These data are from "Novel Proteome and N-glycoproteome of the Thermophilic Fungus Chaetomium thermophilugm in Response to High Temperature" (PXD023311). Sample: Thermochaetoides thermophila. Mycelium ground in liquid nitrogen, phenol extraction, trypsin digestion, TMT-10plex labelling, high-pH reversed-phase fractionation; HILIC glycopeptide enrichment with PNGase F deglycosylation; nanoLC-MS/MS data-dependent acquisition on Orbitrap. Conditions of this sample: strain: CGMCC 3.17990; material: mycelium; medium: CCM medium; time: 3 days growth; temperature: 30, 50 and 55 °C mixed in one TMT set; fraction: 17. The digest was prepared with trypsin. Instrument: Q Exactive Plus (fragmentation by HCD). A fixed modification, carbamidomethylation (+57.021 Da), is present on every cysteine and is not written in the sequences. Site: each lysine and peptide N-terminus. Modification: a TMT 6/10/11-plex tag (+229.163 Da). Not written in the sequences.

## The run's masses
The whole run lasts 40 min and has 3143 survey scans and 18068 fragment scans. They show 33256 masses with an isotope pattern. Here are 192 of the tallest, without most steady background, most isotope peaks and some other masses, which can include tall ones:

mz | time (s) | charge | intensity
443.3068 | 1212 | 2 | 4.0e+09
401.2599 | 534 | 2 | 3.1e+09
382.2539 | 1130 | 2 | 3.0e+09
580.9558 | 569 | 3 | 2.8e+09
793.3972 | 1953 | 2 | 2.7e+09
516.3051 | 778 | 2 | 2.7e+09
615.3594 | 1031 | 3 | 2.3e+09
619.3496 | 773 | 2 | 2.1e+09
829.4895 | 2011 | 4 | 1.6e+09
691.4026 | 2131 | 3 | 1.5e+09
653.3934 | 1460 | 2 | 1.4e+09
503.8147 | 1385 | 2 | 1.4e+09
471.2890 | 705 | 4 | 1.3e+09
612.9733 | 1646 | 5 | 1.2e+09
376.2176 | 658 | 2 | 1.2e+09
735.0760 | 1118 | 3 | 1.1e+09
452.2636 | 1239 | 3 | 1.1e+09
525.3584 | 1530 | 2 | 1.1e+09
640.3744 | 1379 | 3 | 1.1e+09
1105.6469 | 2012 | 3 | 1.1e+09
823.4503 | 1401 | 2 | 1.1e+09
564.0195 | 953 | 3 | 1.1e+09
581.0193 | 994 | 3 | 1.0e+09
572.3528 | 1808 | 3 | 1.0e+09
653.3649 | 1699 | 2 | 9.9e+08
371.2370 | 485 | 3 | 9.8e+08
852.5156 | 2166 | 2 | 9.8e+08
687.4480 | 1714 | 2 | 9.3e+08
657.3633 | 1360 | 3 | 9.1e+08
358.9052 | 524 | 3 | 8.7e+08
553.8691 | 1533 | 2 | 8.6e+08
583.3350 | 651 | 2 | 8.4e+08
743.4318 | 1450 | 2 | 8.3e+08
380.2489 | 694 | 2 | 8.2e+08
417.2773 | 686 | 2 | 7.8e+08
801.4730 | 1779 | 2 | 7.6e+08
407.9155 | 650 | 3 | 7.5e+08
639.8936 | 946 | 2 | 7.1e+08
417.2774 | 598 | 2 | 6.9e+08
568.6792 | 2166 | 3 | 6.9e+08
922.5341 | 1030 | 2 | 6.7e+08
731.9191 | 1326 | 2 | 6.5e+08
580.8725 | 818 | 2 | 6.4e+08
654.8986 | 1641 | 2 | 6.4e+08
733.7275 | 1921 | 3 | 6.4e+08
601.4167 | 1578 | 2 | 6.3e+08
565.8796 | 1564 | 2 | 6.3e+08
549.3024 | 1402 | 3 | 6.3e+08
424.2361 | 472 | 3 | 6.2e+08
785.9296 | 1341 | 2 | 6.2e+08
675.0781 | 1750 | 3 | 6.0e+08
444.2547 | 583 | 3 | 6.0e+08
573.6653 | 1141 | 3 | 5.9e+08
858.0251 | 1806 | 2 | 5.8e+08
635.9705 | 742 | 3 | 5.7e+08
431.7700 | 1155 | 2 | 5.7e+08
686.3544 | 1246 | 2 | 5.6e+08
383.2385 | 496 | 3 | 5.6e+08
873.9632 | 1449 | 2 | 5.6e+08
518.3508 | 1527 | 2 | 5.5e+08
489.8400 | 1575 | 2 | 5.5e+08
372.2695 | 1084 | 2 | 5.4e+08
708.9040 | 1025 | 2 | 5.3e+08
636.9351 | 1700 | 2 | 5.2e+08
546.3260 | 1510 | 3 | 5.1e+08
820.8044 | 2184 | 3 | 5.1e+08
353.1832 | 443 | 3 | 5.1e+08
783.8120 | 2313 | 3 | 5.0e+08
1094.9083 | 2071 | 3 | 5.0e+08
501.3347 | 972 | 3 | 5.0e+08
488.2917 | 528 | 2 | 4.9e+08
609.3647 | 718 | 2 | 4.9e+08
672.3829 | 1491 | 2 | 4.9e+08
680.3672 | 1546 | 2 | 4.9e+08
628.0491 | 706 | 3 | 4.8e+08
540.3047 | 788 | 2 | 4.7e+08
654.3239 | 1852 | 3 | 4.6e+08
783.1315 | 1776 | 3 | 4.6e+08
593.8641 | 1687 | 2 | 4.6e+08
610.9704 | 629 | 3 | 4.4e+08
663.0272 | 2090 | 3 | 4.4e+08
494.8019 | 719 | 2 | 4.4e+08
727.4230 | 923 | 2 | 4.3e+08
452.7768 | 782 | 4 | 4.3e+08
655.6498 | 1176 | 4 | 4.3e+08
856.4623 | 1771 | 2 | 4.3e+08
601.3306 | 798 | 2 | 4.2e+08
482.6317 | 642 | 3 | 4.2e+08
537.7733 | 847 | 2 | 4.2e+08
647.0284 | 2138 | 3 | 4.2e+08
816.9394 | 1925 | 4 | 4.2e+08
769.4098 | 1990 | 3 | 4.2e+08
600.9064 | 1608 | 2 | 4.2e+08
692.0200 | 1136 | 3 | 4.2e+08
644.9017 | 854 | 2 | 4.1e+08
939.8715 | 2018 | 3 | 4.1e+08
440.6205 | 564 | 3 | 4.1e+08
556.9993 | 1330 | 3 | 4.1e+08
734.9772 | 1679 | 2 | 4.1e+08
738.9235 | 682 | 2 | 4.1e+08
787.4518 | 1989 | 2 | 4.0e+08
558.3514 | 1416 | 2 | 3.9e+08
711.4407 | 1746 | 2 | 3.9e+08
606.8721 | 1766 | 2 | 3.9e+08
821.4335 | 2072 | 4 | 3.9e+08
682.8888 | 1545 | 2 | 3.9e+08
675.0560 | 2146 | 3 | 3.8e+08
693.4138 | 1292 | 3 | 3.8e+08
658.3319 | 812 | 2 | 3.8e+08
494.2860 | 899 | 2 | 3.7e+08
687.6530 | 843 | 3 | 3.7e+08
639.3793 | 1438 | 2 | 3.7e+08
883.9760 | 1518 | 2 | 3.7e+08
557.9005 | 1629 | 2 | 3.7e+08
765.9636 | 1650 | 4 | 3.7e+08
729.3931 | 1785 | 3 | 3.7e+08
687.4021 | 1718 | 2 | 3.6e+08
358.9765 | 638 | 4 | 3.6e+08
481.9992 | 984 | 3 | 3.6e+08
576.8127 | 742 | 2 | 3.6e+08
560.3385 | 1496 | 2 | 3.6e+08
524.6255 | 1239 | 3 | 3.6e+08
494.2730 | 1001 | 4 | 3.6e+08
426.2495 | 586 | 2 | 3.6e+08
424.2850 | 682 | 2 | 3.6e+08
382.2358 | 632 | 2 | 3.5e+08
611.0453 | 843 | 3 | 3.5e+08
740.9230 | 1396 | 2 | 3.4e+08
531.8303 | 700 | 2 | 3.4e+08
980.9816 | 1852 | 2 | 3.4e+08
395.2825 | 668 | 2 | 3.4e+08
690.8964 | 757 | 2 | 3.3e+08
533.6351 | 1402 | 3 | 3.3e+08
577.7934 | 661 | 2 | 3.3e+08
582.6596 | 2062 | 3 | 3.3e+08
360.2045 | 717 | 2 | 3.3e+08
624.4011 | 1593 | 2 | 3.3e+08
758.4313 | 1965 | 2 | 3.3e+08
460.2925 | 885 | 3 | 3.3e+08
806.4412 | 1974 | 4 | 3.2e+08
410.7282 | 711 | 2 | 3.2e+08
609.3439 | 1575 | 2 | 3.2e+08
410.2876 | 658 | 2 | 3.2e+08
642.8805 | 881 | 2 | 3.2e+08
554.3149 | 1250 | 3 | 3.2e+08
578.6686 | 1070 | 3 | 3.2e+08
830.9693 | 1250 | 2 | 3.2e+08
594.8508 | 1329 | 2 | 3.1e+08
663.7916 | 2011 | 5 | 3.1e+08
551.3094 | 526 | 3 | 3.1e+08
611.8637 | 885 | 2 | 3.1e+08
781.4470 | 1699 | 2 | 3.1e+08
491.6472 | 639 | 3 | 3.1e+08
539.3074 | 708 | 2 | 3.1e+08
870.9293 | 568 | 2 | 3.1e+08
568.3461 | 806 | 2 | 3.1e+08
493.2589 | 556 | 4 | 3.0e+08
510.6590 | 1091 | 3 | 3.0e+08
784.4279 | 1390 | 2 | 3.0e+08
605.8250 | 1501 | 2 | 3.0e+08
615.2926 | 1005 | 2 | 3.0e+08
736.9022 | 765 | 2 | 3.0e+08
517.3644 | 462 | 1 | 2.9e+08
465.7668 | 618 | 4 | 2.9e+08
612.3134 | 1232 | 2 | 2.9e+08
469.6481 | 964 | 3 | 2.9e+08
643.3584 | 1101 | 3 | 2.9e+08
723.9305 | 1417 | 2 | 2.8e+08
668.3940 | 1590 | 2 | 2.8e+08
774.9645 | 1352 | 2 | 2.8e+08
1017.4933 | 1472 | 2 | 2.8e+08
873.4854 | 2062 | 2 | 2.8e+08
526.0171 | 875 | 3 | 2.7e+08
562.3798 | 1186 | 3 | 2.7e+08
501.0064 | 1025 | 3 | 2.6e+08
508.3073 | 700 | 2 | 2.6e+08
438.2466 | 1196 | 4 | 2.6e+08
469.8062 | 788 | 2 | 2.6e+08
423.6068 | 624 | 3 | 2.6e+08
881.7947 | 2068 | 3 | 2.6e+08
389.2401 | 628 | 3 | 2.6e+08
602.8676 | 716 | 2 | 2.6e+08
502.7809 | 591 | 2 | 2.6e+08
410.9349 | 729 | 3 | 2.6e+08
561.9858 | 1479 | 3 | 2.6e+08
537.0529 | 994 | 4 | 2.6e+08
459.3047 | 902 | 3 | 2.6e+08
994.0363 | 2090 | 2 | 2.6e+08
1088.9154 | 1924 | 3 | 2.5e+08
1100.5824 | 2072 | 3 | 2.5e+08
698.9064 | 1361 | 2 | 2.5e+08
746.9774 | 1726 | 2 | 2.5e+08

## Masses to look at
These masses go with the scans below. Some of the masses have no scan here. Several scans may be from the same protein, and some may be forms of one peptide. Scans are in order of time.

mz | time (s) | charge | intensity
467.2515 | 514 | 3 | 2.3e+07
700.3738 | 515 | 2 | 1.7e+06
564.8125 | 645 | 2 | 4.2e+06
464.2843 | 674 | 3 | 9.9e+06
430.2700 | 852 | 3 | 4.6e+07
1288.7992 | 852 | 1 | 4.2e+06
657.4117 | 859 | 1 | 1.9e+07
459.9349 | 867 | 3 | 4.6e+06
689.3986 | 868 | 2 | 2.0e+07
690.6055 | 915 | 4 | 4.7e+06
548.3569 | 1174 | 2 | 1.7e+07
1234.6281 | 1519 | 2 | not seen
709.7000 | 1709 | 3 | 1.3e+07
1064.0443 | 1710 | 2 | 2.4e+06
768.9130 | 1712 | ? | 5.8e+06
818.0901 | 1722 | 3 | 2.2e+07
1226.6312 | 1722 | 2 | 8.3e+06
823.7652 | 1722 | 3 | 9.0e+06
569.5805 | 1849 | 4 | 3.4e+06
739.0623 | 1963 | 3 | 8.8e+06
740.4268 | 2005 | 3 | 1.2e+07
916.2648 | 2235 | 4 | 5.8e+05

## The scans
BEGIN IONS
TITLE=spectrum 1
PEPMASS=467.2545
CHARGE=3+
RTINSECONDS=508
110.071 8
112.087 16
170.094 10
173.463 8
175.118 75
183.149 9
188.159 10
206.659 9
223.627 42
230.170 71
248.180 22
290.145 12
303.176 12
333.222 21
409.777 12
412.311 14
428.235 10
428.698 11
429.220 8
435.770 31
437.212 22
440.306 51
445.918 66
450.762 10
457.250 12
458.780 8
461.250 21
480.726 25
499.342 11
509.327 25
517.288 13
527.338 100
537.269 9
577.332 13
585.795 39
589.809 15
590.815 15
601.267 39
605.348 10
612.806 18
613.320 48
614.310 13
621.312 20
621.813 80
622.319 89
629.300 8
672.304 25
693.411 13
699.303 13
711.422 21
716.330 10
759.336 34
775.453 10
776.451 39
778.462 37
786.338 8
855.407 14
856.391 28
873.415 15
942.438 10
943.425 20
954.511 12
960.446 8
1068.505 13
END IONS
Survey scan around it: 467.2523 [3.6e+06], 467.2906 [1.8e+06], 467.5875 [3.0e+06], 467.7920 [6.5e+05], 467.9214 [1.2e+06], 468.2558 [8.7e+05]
Assignments: {"y1 +R": 175.12, "y2 +D": 290.15, "y3++ +R": 223.63, "y8": 873.42, "y8++": 437.21, "y9 +S": 960.45, "y9++": 480.73, "y10++ +I": 537.27, "b2 +PI": 440.31, "b3 +S": 527.34, "b5 +PS": 711.42, "b8 +AGD": 954.51, "b10++ +RD": 613.32, "y3-H2O": 428.24, "y3-NH3": 429.22, "y5-NH3": 601.27, "y6-NH3": 672.30, "y7-NH3": 759.34, "y8-H2O": 855.41, "y8-NH3": 856.39, "y8-NH3++": 428.70, "y9-H2O": 942.44, "y9-NH3": 943.43, "b3-H2O": 509.33, "b5-H2O": 693.41, "a2": 412.31, "a3": 499.34, "parent-H2O+++": 461.25, "imm(R-NH3)": 112.09, "intact tag": 230.17}
Call: PISPSAGDRDR, 99%
Protein: Putative GTP binding protein (CTHT_0001700, G0RZ49, Chaetomium thermophilum)

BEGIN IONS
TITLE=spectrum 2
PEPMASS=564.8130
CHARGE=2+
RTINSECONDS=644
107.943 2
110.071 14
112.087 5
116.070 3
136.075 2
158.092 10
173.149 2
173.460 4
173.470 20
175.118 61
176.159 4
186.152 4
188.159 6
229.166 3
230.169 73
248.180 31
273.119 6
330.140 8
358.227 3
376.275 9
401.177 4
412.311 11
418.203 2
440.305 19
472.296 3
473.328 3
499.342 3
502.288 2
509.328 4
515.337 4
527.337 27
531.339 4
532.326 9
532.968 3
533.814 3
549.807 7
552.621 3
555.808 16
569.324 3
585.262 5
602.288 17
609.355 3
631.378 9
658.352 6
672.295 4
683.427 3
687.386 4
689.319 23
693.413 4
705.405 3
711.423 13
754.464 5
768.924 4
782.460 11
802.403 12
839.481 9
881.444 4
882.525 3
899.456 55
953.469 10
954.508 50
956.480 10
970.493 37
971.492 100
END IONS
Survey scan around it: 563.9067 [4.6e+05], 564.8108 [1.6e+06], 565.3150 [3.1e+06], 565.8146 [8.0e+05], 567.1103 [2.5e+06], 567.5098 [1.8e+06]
Against scan 1, the neutral mass is about 271.13 Da lighter. Recurring here: scan 1's b2, b3, b5, b8 and y1. Moved by the same mass: scan 1's y8 to 602.29 (y6 here), y9 to 689.32 (y7 here).
Assignments: {"y1 +R": 175.12, "y4 +AGD": 418.20, "y6 +PS": 602.29, "y7 +S": 689.32, "y8 +I": 802.40, "b2 +PI": 440.31, "b3 +S": 527.34, "b5 +PS": 711.42, "b6 +A": 782.46, "b7 +G": 839.48, "b8 +D": 954.51, "y1-NH3": 158.09, "y2-NH3": 273.12, "y3-NH3": 330.14, "y4-NH3": 401.18, "y6-NH3": 585.26, "y7-NH3": 672.30, "b3-H2O": 509.33, "b5-H2O": 693.41, "a2": 412.31, "a3": 499.34, "a5": 683.43, "a6": 754.46, "parent-H2O++": 555.81, "imm(R-NH3)": 112.09, "intact tag": 230.17}
Call: PISPSAGDR, 99%
Protein: Putative GTP binding protein (CTHT_0001700, G0RZ49, Chaetomium thermophilum)

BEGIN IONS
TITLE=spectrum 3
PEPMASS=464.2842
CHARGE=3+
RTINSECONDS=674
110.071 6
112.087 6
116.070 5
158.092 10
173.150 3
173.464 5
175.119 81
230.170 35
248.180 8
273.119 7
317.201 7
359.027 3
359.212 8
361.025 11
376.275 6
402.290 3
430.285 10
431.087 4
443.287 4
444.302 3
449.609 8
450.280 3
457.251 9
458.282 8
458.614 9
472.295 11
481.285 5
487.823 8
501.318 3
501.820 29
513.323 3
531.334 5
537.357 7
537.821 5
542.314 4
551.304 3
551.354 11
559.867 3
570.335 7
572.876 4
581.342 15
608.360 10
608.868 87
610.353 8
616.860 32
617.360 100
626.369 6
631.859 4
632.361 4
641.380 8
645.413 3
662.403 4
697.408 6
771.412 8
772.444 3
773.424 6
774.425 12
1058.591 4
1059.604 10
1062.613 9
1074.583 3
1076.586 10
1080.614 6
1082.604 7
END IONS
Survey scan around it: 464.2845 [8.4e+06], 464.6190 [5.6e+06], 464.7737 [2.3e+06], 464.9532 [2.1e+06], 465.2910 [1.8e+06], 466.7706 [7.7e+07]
Assignments: {"y1 +R": 175.12, "y6++": 481.29, "y7++ +L": 537.82, "b1 +S": 317.20, "b2 +L": 430.29, "b3 +T": 531.33, "b5++ +NK": 501.82, "b6++ +V": 551.35, "b7++ +D": 608.87, "y1-NH3": 158.09, "y2-NH3": 273.12, "b3-H2O": 513.32, "a2": 402.29, "parent-H2O+++": 458.28, "parent-NH3+++": 458.61, "imm(R-NH3)": 112.09, "intact tag": 230.17}
Call: SLTNKVDR, 99%
Protein: FAR1 domain-containing protein (CTHT_0071410, G0SFM8, Chaetomium thermophilum)
Probable second peptide in the scan: EIPGAGR [z=2] - y5 457.25, b2 472.30, y6 570.34, b4 626.37, b5 697.41

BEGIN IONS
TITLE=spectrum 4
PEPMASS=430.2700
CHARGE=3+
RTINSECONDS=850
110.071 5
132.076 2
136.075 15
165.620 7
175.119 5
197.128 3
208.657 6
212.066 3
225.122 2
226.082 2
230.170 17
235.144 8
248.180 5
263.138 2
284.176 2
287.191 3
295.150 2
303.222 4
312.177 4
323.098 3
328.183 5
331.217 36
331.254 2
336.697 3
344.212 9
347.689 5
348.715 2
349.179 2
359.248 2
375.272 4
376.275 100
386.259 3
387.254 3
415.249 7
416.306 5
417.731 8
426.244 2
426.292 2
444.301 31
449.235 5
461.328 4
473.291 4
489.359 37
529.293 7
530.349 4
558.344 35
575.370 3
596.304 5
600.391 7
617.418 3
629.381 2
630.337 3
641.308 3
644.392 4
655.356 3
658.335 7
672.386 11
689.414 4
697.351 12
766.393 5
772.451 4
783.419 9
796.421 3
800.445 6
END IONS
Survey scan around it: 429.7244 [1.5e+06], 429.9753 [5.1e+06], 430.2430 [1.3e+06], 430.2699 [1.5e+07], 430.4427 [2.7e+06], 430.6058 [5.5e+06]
Assignments: {"y1 +K": 376.28, "y2 +I": 489.36, "y3 +Q": 617.42, "b1 +T": 331.22, "b2 +L": 444.30, "b3 +N": 558.34, "b4 +N": 672.39, "b5 +Q": 800.45, "y1-NH3": 359.25, "y3-NH3": 600.39, "b2-H2O": 426.29, "b4-NH3": 655.36, "b5-NH3": 783.42, "a1": 303.22, "a2": 416.31, "a3": 530.35, "a4": 644.39, "a5": 772.45, "intact tag": 230.17}
Call: TLNNQIK, 99%
Protein: Putative GTP binding protein (CTHT_0001700, G0RZ49, Chaetomium thermophilum)

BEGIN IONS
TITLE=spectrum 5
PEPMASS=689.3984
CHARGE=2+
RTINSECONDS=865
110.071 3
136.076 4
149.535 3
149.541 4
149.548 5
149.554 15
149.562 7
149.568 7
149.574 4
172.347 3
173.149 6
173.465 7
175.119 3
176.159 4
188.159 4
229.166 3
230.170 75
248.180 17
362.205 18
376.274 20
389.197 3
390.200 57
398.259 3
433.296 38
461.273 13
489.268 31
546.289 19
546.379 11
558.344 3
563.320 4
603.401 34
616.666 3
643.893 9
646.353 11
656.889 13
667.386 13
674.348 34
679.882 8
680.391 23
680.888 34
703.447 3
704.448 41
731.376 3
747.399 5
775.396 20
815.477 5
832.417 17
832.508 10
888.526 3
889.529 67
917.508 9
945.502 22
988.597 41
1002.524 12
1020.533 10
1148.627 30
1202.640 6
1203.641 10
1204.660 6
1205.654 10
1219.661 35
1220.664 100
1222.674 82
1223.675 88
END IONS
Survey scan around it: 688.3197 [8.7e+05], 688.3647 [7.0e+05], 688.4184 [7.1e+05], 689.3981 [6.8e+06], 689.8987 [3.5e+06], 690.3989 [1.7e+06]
Assignments: {"y1 +K": 376.27, "y2 +G": 433.30, "y3 +L": 546.38, "y4 +G": 603.40, "y5 +T": 704.45, "y6 +Q": 832.51, "y7 +G": 889.53, "y8 +V": 988.60, "b1 +C": 390.20, "b2 +V": 489.27, "b3 +G": 546.29, "b4 +Q": 674.35, "b5 +T": 775.40, "b6 +G": 832.42, "b7 +L": 945.50, "b8 +G": 1002.52, "y6-NH3": 815.48, "a1": 362.21, "a2": 461.27, "a4": 646.35, "a5": 747.40, "a7": 917.51, "parent-H2O++": 680.39, "parent-NH3++": 680.89, "intact tag": 230.17}
Call: CVGQTGLGK, 99%
Protein: Putative GTP binding protein (CTHT_0001700, G0RZ49, Chaetomium thermophilum)

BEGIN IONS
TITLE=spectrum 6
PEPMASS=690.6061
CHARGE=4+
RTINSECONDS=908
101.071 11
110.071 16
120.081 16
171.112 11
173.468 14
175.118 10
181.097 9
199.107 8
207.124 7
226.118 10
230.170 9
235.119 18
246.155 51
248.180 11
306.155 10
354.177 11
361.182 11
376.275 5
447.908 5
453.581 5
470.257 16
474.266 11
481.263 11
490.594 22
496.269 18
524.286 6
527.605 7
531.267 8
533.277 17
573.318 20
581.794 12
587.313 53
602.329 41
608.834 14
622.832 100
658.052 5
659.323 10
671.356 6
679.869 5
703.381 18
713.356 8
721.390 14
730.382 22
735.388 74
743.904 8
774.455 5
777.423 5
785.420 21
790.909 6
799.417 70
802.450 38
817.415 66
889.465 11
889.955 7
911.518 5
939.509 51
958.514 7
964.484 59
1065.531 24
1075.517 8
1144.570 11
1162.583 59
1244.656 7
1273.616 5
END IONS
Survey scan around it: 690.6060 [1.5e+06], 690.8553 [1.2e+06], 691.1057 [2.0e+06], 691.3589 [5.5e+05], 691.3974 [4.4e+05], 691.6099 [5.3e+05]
Assignments: {"y1 +R": 175.12, "y2 +A": 246.16, "y3 +D": 361.18, "y3++": 181.10, "y4 +L": 474.27, "y6 +QQ": 730.38, "y7 +S": 817.42, "y8 +F": 964.48, "y9 +T": 1065.53, "y10 +P": 1162.58, "y10++": 581.79, "b4": 602.33, "b5 +T": 703.38, "b6 +V": 802.45, "b7 +H": 939.51, "b7++": 470.26, "b9++ +PH": 587.31, "b10 +A": 1244.66, "b10++": 622.83, "b11++ +P": 671.36, "b11+++": 447.91, "b12++ +Q": 735.39, "b12+++": 490.59, "b13++ +Q": 799.42, "y6-NH3": 713.36, "y10-H2O": 1144.57, "y11-NH3": 1273.62, "b13-NH3++": 790.91, "b15-H2O++": 889.47, "b15-NH3++": 889.96, "a6": 774.46, "a7": 911.52, "internal PT-CO": 171.11, "internal PT": 199.11, "internal HP-CO": 207.12, "internal PQ": 226.12, "internal HP": 235.12, "internal PHA": 306.16, "internal PQQ": 354.18, "internal PHAPQ": 531.27, "internal PHAPQQ": 659.32, "imm(Q)": 101.07, "imm(H)": 110.07, "imm(F)": 120.08, "intact tag": 230.17}
Call: ASVDTVHPHAPQQPTFSQQLDAR, 99%
Protein: FAR1 domain-containing protein (CTHT_0071410, G0SFM8, Chaetomium thermophilum)

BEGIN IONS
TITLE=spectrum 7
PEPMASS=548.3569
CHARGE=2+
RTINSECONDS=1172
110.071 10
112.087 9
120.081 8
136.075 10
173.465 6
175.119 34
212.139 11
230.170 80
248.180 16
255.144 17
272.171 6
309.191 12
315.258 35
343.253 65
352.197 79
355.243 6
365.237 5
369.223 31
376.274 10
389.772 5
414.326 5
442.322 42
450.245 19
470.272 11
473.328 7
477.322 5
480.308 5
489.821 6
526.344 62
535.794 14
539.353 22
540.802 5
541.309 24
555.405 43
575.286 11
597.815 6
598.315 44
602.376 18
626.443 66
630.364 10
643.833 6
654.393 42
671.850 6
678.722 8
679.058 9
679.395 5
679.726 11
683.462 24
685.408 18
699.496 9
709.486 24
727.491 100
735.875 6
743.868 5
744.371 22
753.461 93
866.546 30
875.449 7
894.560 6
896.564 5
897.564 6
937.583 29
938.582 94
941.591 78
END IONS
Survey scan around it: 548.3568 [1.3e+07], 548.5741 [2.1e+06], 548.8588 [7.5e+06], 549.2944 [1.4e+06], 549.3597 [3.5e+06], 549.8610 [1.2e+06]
Assignments: {"y1 +R": 175.12, "y2 +P": 272.17, "y3 +P": 369.22, "y4 +T": 470.27, "y5 +A": 541.31, "y6 +L": 654.39, "y7 +V": 753.46, "b1 +I": 343.25, "b2 +V": 442.32, "b3 +L": 555.41, "b4 +A": 626.44, "b5 +T": 727.49, "y2-NH3": 255.14, "y3-NH3": 352.20, "b5-H2O": 709.49, "a1": 315.26, "a2": 414.33, "a5": 699.50, "parent-H2O++": 539.35, "imm(R-NH3)": 112.09, "intact tag": 230.17}
Call: IVLATPPR, 99%
Protein: Histidine biosynthesis trifunctional protein (CTHT_0060690, G0SF38, Chaetomium thermophilum)

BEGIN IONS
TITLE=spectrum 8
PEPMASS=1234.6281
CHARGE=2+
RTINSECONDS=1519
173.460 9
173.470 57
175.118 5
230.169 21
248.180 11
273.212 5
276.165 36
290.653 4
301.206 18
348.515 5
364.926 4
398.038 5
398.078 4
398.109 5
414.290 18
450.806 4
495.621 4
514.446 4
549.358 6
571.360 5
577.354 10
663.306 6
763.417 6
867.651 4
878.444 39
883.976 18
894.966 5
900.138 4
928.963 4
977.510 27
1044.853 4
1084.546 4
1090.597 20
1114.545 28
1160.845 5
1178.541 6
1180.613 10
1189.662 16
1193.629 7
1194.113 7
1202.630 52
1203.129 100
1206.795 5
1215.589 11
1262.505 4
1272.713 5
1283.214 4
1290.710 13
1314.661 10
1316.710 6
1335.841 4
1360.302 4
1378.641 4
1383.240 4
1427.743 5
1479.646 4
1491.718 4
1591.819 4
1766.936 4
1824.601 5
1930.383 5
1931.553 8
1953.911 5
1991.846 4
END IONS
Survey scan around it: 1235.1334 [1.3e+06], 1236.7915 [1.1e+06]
Assignments: {"y1 +R": 175.12, "y2 +T": 276.17, "y6": 663.31, "y11": 1178.54, "b1 +A": 301.21, "b2 +L": 414.29, "b3 +Y": 577.35, "b5 +GE": 763.42, "b6 +D": 878.44, "b7 +V": 977.51, "b8 +I": 1090.60, "b9 +V": 1189.66, "b10 +T": 1290.71, "y11-CH4SO": 1114.55, "y12-CH4SO": 1215.59, "y13-CH4SO": 1314.66, "y14-CH4SO": 1427.74, "a1": 273.21, "a3": 549.36, "parent-CH4SO++": 1202.63, "intact tag": 230.17, "parent-CH4SO++ isotope": 1203.13}
Call: ALYGEDVIVTPGIM[Oxidation]TGNTDTR, 98%
Protein: Peptidase M20 dimerisation domain-containing protein (CTHT_0031810, G0S4V5, Chaetomium thermophilum)

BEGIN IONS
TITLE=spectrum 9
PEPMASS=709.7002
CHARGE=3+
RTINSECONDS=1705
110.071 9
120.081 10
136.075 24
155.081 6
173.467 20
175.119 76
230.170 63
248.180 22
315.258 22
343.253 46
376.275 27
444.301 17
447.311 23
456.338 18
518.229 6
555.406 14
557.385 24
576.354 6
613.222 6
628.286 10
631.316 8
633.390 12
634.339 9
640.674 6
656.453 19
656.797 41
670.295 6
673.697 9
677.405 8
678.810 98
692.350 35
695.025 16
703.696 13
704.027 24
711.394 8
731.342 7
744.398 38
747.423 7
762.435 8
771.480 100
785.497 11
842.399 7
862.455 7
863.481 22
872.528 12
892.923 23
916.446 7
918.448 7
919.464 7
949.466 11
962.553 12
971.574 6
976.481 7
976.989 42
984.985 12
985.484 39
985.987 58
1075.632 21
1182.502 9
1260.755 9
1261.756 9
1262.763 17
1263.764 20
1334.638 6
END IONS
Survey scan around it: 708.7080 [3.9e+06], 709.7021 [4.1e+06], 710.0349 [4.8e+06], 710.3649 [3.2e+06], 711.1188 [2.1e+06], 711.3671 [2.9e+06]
Assignments: {"y1 +R": 175.12, "y4 +NND": 518.23, "y5 +I": 631.32, "y6 +L": 744.40, "y11++": 628.29, "y12++ +T": 678.81, "y15++ +IVD": 842.40, "y16++ +T": 892.92, "b1 +L": 343.25, "b2 +T": 444.30, "b3 +I": 557.39, "b4 +V": 656.45, "b5 +D": 771.48, "b6 +T": 872.53, "y12-NH3++": 670.30, "a1": 315.26, "parent-H2O+++": 703.70, "parent-NH3+++": 704.03, "internal PG": 155.08, "imm(Y)": 136.08, "intact tag": 230.17}
Call: LTIVDTPGYGDLINNDR and a sodium ion in place of a proton (+21.982 Da), position not fixed by the fragments, 90%
Protein: Putative GTP binding protein (CTHT_0001700, G0RZ49, Chaetomium thermophilum)

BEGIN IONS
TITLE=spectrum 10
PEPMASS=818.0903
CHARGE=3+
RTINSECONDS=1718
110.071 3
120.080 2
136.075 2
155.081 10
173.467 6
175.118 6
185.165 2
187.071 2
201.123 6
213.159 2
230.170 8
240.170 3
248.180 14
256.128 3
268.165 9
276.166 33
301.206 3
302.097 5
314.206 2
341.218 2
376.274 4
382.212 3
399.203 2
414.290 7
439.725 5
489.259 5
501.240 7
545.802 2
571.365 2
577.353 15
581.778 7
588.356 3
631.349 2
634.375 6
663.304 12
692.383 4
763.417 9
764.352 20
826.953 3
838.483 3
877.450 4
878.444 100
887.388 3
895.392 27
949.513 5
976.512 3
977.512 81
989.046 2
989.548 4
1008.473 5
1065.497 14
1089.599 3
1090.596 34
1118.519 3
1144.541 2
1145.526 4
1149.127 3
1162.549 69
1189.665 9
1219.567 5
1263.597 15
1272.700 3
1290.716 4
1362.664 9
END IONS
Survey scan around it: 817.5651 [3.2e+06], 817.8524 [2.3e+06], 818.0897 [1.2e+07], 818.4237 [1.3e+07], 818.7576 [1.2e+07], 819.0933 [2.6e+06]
Compared with scan 8, the neutral mass is about 15.99 Da lighter. Shared peaks include scan 8's b6, b7, b8, b9, b10, y1, y2 and y6. Shifted by that mass: that scan's y11 to 1162.55.
Assignments: {"y1 +R": 175.12, "y2 +T": 276.17, "y6": 663.30, "y7 +T": 764.35, "y8 +M": 895.39, "y9 +I": 1008.47, "y10 +G": 1065.50, "y11 +P": 1162.55, "y11++": 581.78, "y12 +T": 1263.60, "y13 +V": 1362.66, "b1 +A": 301.21, "b2 +L": 414.29, "b3 +Y": 577.35, "b4 +G": 634.38, "b5 +E": 763.42, "b6 +D": 878.44, "b7 +V": 977.51, "b8 +I": 1090.60, "b9 +V": 1189.67, "b10 +T": 1290.72, "y11-H2O": 1144.54, "y11-NH3": 1145.53, "b10-H2O": 1272.70, "a7": 949.51, "internal PG": 155.08, "internal VI-CO": 185.17, "internal GE": 187.07, "internal VT": 201.12, "internal VI": 213.16, "internal TPG": 256.13, "internal PGI": 268.17, "internal GED": 302.10, "internal IVT": 314.21, "internal PGIM": 399.20, "imm(Y)": 136.08, "intact tag": 230.17}
Call: ALYGEDVIVTPGIMTGNTDTR, 99%
Protein: Peptidase M20 dimerisation domain-containing protein (CTHT_0031810, G0S4V5, Chaetomium thermophilum)

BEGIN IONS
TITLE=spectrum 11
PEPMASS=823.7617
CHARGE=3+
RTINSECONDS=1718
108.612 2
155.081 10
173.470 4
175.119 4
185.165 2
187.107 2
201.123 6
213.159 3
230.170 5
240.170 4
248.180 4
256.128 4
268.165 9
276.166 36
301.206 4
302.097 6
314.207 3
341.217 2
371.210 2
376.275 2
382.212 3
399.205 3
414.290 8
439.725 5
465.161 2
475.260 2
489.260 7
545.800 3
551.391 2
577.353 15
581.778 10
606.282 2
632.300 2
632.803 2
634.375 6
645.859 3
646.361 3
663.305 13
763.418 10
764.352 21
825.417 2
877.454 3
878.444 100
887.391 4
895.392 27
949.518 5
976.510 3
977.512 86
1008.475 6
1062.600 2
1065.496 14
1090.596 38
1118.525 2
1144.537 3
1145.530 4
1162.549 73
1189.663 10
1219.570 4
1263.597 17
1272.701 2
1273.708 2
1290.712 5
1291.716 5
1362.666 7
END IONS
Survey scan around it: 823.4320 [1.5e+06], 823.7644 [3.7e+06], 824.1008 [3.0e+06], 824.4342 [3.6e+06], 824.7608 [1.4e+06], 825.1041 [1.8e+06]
Assignments: {"y1 +R": 175.12, "y2 +T": 276.17, "y5 +NTD": 606.28, "y6 +G": 663.31, "y7 +T": 764.35, "y8 +M": 895.39, "y9 +I": 1008.48, "y10 +G": 1065.50, "b1 +A": 301.21, "b2 +L": 414.29, "b3 +Y": 577.35, "b4 +G": 634.38, "b5 +E": 763.42, "b6 +D": 878.44, "b7 +V": 977.51, "b8 +I": 1090.60, "b9 +V": 1189.66, "b10 +T": 1290.71, "b10-H2O": 1272.70, "a7": 949.52, "a8": 1062.60, "internal VI-CO": 185.17, "internal VT": 201.12, "internal VI": 213.16, "internal GED": 302.10, "internal IVT": 314.21, "internal YGED": 465.16, "intact tag": 230.17, "b10-H2O isotope": 1273.71, "b10 isotope": 1291.72}
Call: ALYGEDVIVTP[Oxidation]GIMTGNTDTR isolated at M+1, 90%
Protein: Peptidase M20 dimerisation domain-containing protein (CTHT_0031810, G0S4V5, Chaetomium thermophilum)

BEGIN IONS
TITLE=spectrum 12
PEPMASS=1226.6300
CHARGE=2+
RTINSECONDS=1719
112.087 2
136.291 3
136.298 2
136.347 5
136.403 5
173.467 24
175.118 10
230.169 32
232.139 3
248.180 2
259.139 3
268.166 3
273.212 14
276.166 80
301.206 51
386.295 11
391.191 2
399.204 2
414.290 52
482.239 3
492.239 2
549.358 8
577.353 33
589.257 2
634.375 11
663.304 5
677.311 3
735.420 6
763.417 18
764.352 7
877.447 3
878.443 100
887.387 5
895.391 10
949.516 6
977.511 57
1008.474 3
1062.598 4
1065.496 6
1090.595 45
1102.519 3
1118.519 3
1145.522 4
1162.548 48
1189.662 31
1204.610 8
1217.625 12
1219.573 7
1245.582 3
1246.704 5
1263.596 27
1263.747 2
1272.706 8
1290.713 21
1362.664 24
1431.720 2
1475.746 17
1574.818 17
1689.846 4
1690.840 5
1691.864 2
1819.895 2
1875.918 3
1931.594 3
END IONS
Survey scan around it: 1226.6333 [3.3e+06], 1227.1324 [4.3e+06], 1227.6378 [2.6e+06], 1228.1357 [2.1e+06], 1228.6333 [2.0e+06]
Same neutral mass as scan 10, in a different charge state and at about the same time. Shared peaks include that scan's y6, y7, y8, y9, y10, y11, y12 and y13.
Assignments: {"y1 +R": 175.12, "y2 +T": 276.17, "y3 +D": 391.19, "y4 +T": 492.24, "y6 +GN": 663.30, "y7 +T": 764.35, "y8 +M": 895.39, "y9 +I": 1008.47, "y10 +G": 1065.50, "y11 +P": 1162.55, "y12 +T": 1263.60, "y13 +V": 1362.66, "y14 +I": 1475.75, "y15 +V": 1574.82, "y16 +D": 1689.85, "y18 +GE": 1875.92, "b1 +A": 301.21, "b2 +L": 414.29, "b3 +Y": 577.35, "b4 +G": 634.38, "b5 +E": 763.42, "b6 +D": 878.44, "b7 +V": 977.51, "b8 +I": 1090.60, "b9 +V": 1189.66, "b10 +T": 1290.71, "y2-NH3": 259.14, "y5-NH3": 589.26, "y11-NH3": 1145.52, "y12-H2O": 1245.58, "b10-H2O": 1272.71, "a1": 273.21, "a2": 386.30, "a3": 549.36, "a5": 735.42, "a7": 949.52, "a8": 1062.60, "parent-H2O++": 1217.63, "internal PGI": 268.17, "internal PGIM": 399.20, "imm(R-NH3)": 112.09, "intact tag": 230.17, "y16 isotope": 1690.84}
Call: ALYGEDVIVTPGIMTGNTDTR, 99%
Protein: Peptidase M20 dimerisation domain-containing protein (CTHT_0031810, G0S4V5, Chaetomium thermophilum)

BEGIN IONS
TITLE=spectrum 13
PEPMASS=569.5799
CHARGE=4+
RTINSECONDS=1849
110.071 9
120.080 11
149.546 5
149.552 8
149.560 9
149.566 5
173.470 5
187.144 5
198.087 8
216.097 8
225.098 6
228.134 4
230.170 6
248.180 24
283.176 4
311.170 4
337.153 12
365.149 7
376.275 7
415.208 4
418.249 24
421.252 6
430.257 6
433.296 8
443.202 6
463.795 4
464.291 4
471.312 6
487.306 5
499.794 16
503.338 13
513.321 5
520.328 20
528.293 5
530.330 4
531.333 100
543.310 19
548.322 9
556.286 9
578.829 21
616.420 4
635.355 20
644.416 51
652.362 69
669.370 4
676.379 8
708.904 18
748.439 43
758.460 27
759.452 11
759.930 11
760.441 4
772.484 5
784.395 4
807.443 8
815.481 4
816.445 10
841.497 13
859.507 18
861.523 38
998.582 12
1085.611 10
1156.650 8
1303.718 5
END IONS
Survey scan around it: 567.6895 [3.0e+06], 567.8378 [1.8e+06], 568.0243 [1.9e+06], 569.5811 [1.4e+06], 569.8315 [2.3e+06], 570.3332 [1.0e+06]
Assignments: no assignments
Call: unidentified

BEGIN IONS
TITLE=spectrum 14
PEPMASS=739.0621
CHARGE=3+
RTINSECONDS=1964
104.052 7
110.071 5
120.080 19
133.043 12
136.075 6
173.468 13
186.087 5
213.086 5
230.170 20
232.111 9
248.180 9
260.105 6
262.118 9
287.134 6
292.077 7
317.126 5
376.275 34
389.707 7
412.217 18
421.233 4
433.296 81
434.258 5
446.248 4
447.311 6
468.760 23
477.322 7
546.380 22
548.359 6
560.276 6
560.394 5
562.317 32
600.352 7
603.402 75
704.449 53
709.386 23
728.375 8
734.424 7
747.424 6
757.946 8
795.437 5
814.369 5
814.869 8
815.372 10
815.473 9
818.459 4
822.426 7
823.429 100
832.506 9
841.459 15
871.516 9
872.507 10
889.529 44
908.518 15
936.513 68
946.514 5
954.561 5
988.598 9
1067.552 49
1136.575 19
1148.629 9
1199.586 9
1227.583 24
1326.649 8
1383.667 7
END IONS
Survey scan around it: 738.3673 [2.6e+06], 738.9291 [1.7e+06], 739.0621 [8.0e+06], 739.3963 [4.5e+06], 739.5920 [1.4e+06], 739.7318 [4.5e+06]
Against scan 5, the neutral mass is about 837.38 Da heavier. Shared peaks include scan 5's y1, y2, y3, y4, y5, y6, y7 and y8. Moved by the same mass: scan 5's b1 to 1227.58 (b8 here), b2 to 1326.65 (b9 here), b3 to 1383.67 (b10 here).
Assignments: {"y1 +K": 376.28, "y2 +G": 433.30, "y3 +L": 546.38, "y4 +G": 603.40, "y5 +T": 704.45, "y6 +Q": 832.51, "y7 +G": 889.53, "y8 +V": 988.60, "y9 +C": 1148.63, "b2 +GF": 434.26, "b3 +Q": 562.32, "b4 +F": 709.39, "b5 +N": 823.43, "b6 +I": 936.51, "b7 +M": 1067.55, "b8 +C": 1227.58, "b9 +V": 1326.65, "b10 +G": 1383.67, "y6-NH3": 815.47, "y7-H2O": 871.52, "y7-NH3": 872.51, "a5": 795.44, "a6": 908.52, "a8": 1199.59, "internal GQ": 186.09, "internal CV-CO": 232.11, "internal CV": 260.11, "internal FN": 262.12, "internal GQT": 287.13, "internal MC": 292.08, "internal CVG": 317.13, "imm(M)": 104.05, "imm(F)": 120.08, "imm(C(cam))": 133.04, "intact tag": 230.17}
Call: GFQFNIMCVGQTGLGK, 99%
Protein: Putative GTP binding protein (CTHT_0001700, G0RZ49, Chaetomium thermophilum)

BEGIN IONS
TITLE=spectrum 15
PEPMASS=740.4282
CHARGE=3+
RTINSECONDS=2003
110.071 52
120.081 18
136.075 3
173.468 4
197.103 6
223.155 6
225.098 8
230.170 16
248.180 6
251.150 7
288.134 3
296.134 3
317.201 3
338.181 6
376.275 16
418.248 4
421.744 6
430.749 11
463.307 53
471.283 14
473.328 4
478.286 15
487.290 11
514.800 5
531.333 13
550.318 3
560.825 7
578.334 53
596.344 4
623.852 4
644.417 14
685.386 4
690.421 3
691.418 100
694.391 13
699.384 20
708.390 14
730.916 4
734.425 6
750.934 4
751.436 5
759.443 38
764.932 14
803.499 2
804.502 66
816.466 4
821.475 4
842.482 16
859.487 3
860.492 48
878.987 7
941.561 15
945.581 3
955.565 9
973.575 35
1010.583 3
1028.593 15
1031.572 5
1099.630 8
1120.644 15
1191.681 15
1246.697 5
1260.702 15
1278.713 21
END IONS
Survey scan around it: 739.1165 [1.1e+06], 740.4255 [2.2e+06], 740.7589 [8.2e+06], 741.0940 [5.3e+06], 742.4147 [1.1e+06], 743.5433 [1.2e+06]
Assignments: {"y1 +K": 376.28, "y2 +S": 463.31, "y3 +D": 578.33, "y4 +I": 691.42, "y5 +L": 804.50, "y6 +H": 941.56, "y6++": 471.28, "y7 +S": 1028.59, "y7++": 514.80, "y8 +A": 1099.63, "y8++": 550.32, "y9 +F": 1246.70, "y9++": 623.85, "y11++ +TI": 730.92, "b1 +S": 317.20, "b2 +T": 418.25, "b3 +L": 531.33, "b4 +I": 644.42, "b5 +N[Deamidated]": 759.44, "b6 +T": 860.49, "b7 +I": 973.58, "b8 +F": 1120.64, "b9 +A": 1191.68, "b10 +S": 1278.71, "b11++ +H": 708.39, "b12++ +L": 764.93, "b13++ +I": 821.48, "b14++ +D": 878.99, "y2-H2O++": 223.16, "y7-H2O": 1010.58, "b6-H2O": 842.48, "b7-H2O": 955.57, "b10-H2O": 1260.70, "b11-H2O++": 699.38, "a7": 945.58, "parent-H2O+++": 734.43, "internal SH-CO": 197.10, "internal SH": 225.10, "internal HL": 251.15, "internal ASH": 296.13, "internal SHL": 338.18, "imm(H)": 110.07, "imm(F)": 120.08, "intact tag": 230.17}
Call: STLIN[Deamidated]TIFASHLIDSK, 99%
Protein: Putative GTP binding protein (CTHT_0001700, G0RZ49, Chaetomium thermophilum)

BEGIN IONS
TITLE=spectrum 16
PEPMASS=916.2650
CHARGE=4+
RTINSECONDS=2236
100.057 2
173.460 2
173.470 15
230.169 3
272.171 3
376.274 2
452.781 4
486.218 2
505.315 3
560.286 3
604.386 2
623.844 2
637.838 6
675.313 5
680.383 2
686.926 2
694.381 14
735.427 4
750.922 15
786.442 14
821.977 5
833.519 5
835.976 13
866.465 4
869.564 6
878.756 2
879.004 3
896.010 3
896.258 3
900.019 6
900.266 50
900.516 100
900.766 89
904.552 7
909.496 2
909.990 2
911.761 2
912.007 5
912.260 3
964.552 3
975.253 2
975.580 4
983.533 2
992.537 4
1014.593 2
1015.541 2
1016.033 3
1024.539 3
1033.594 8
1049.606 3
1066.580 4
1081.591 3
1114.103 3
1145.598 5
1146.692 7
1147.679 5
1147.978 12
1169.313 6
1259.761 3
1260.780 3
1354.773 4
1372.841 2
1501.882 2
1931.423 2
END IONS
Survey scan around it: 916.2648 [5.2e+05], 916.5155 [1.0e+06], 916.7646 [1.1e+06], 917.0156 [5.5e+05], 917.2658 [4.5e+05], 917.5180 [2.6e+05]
Assignments: {"y2 +PR": 272.17, "y5 +GFK": 833.52, "y6 +A": 904.55, "y6++": 452.78, "y7 +E": 1033.59, "y8 +L": 1146.69, "y9 +L": 1259.76, "y10 +L": 1372.84, "y10++": 686.93, "y11 +E": 1501.88, "b4": 560.29, "b5 +D": 675.31, "b8++ +KNQ": 637.84, "b9++ +L": 694.38, "b10++ +I": 750.92, "b11++ +A": 786.44, "b12++ +V": 835.98, "b13++ +M[Oxidation]": 909.50, "b15++ +ET": 1024.54, "b17++ +IE": 1145.60, "b6-NH3": 1015.54, "b15-NH3++": 1016.03, "parent-CH4SO++++": 900.27, "parent-H2O++++": 911.76, "parent-NH3++++": 912.01, "intact tag": 230.17, "parent-CH4SO++++ isotope": 900.52, "parent-CH4SO++++ 2nd isotope": 900.77, "b13++ isotope": 909.99, "parent-NH3++++ isotope": 912.26}
Call: GASDDKNQLIAVM[Oxidation]ETIELLLEAGFKPR, 99%
Protein: Peptidase M20 dimerisation domain-containing protein (CTHT_0031810, G0S4V5, Chaetomium thermophilum)

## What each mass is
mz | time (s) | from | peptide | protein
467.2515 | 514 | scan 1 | PISPSAGDRDR | Putative GTP binding protein (G0RZ49)
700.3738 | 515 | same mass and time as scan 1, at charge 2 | PISPSAGDRDR | Putative GTP binding protein (G0RZ49)
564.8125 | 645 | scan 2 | PISPSAGDR | Putative GTP binding protein (G0RZ49)
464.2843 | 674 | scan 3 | SLTNKVDR | FAR1 domain-containing protein (G0SFM8)
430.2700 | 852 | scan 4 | TLNNQIK | Putative GTP binding protein (G0RZ49)
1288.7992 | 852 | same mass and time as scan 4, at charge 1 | TLNNQIK | Putative GTP binding protein (G0RZ49)
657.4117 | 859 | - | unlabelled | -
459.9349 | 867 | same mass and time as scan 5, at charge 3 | CVGQTGLGK | Putative GTP binding protein (G0RZ49)
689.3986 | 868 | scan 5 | CVGQTGLGK | Putative GTP binding protein (G0RZ49)
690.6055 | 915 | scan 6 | ASVDTVHPHAPQQPTFSQQLDAR | FAR1 domain-containing protein (G0SFM8)
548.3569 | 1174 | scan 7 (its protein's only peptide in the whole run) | IVLATPPR | Histidine biosynthesis trifunctional protein (G0SF38) (rests on one peptide)
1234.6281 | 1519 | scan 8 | ALYGEDVIVTPGIM[Oxidation]TGNTDTR | Peptidase M20 dimerisation domain-containing protein (G0S4V5)
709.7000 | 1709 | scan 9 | LTIVDTPGYGDLINNDR and a sodium ion in place of a proton (+21.982 Da), position not fixed by the fragments | Putative GTP binding protein (G0RZ49)
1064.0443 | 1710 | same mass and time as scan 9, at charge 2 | LTIVDTPGYGDLINNDR, carrying a sodium ion in place of a proton (+21.982 Da) at an undetermined site | Putative GTP binding protein (G0RZ49)
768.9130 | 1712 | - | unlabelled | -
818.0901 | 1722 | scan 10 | ALYGEDVIVTPGIMTGNTDTR | Peptidase M20 dimerisation domain-containing protein (G0S4V5)
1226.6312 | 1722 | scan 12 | ALYGEDVIVTPGIMTGNTDTR | Peptidase M20 dimerisation domain-containing protein (G0S4V5)
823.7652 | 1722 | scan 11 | ALYGEDVIVTP[Oxidation]GIMTGNTDTR isolated at M+1 | Peptidase M20 dimerisation domain-containing protein (G0S4V5)
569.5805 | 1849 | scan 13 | unlabelled | -
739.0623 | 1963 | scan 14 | GFQFNIMCVGQTGLGK | Putative GTP binding protein (G0RZ49)
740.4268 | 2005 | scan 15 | STLIN[Deamidated]TIFASHLIDSK | Putative GTP binding protein (G0RZ49)
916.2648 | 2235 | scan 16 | GASDDKNQLIAVM[Oxidation]ETIELLLEAGFKPR | Peptidase M20 dimerisation domain-containing protein (G0S4V5)

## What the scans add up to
- Scans 1, 2, 4, 5, 9, 14 and 15: 7 peptides of Putative GTP binding protein (CTHT_0001700, G0RZ49, Chaetomium thermophilum). These scans cover residues 32-63, 94-110, 222-228 and 319-329 of its 343 residues.
- Scans 3 and 6: 2 peptides of FAR1 domain-containing protein (CTHT_0071410, G0SFM8, Chaetomium thermophilum). These scans cover residues 65-87 and 383-390 of its 513 residues.
- Scans 8, 10, 11, 12 and 16: 2 peptides of Peptidase M20 dimerisation domain-containing protein (CTHT_0031810, G0S4V5, Chaetomium thermophilum). These scans cover residues 212-238 and 511-531 of its 589 residues.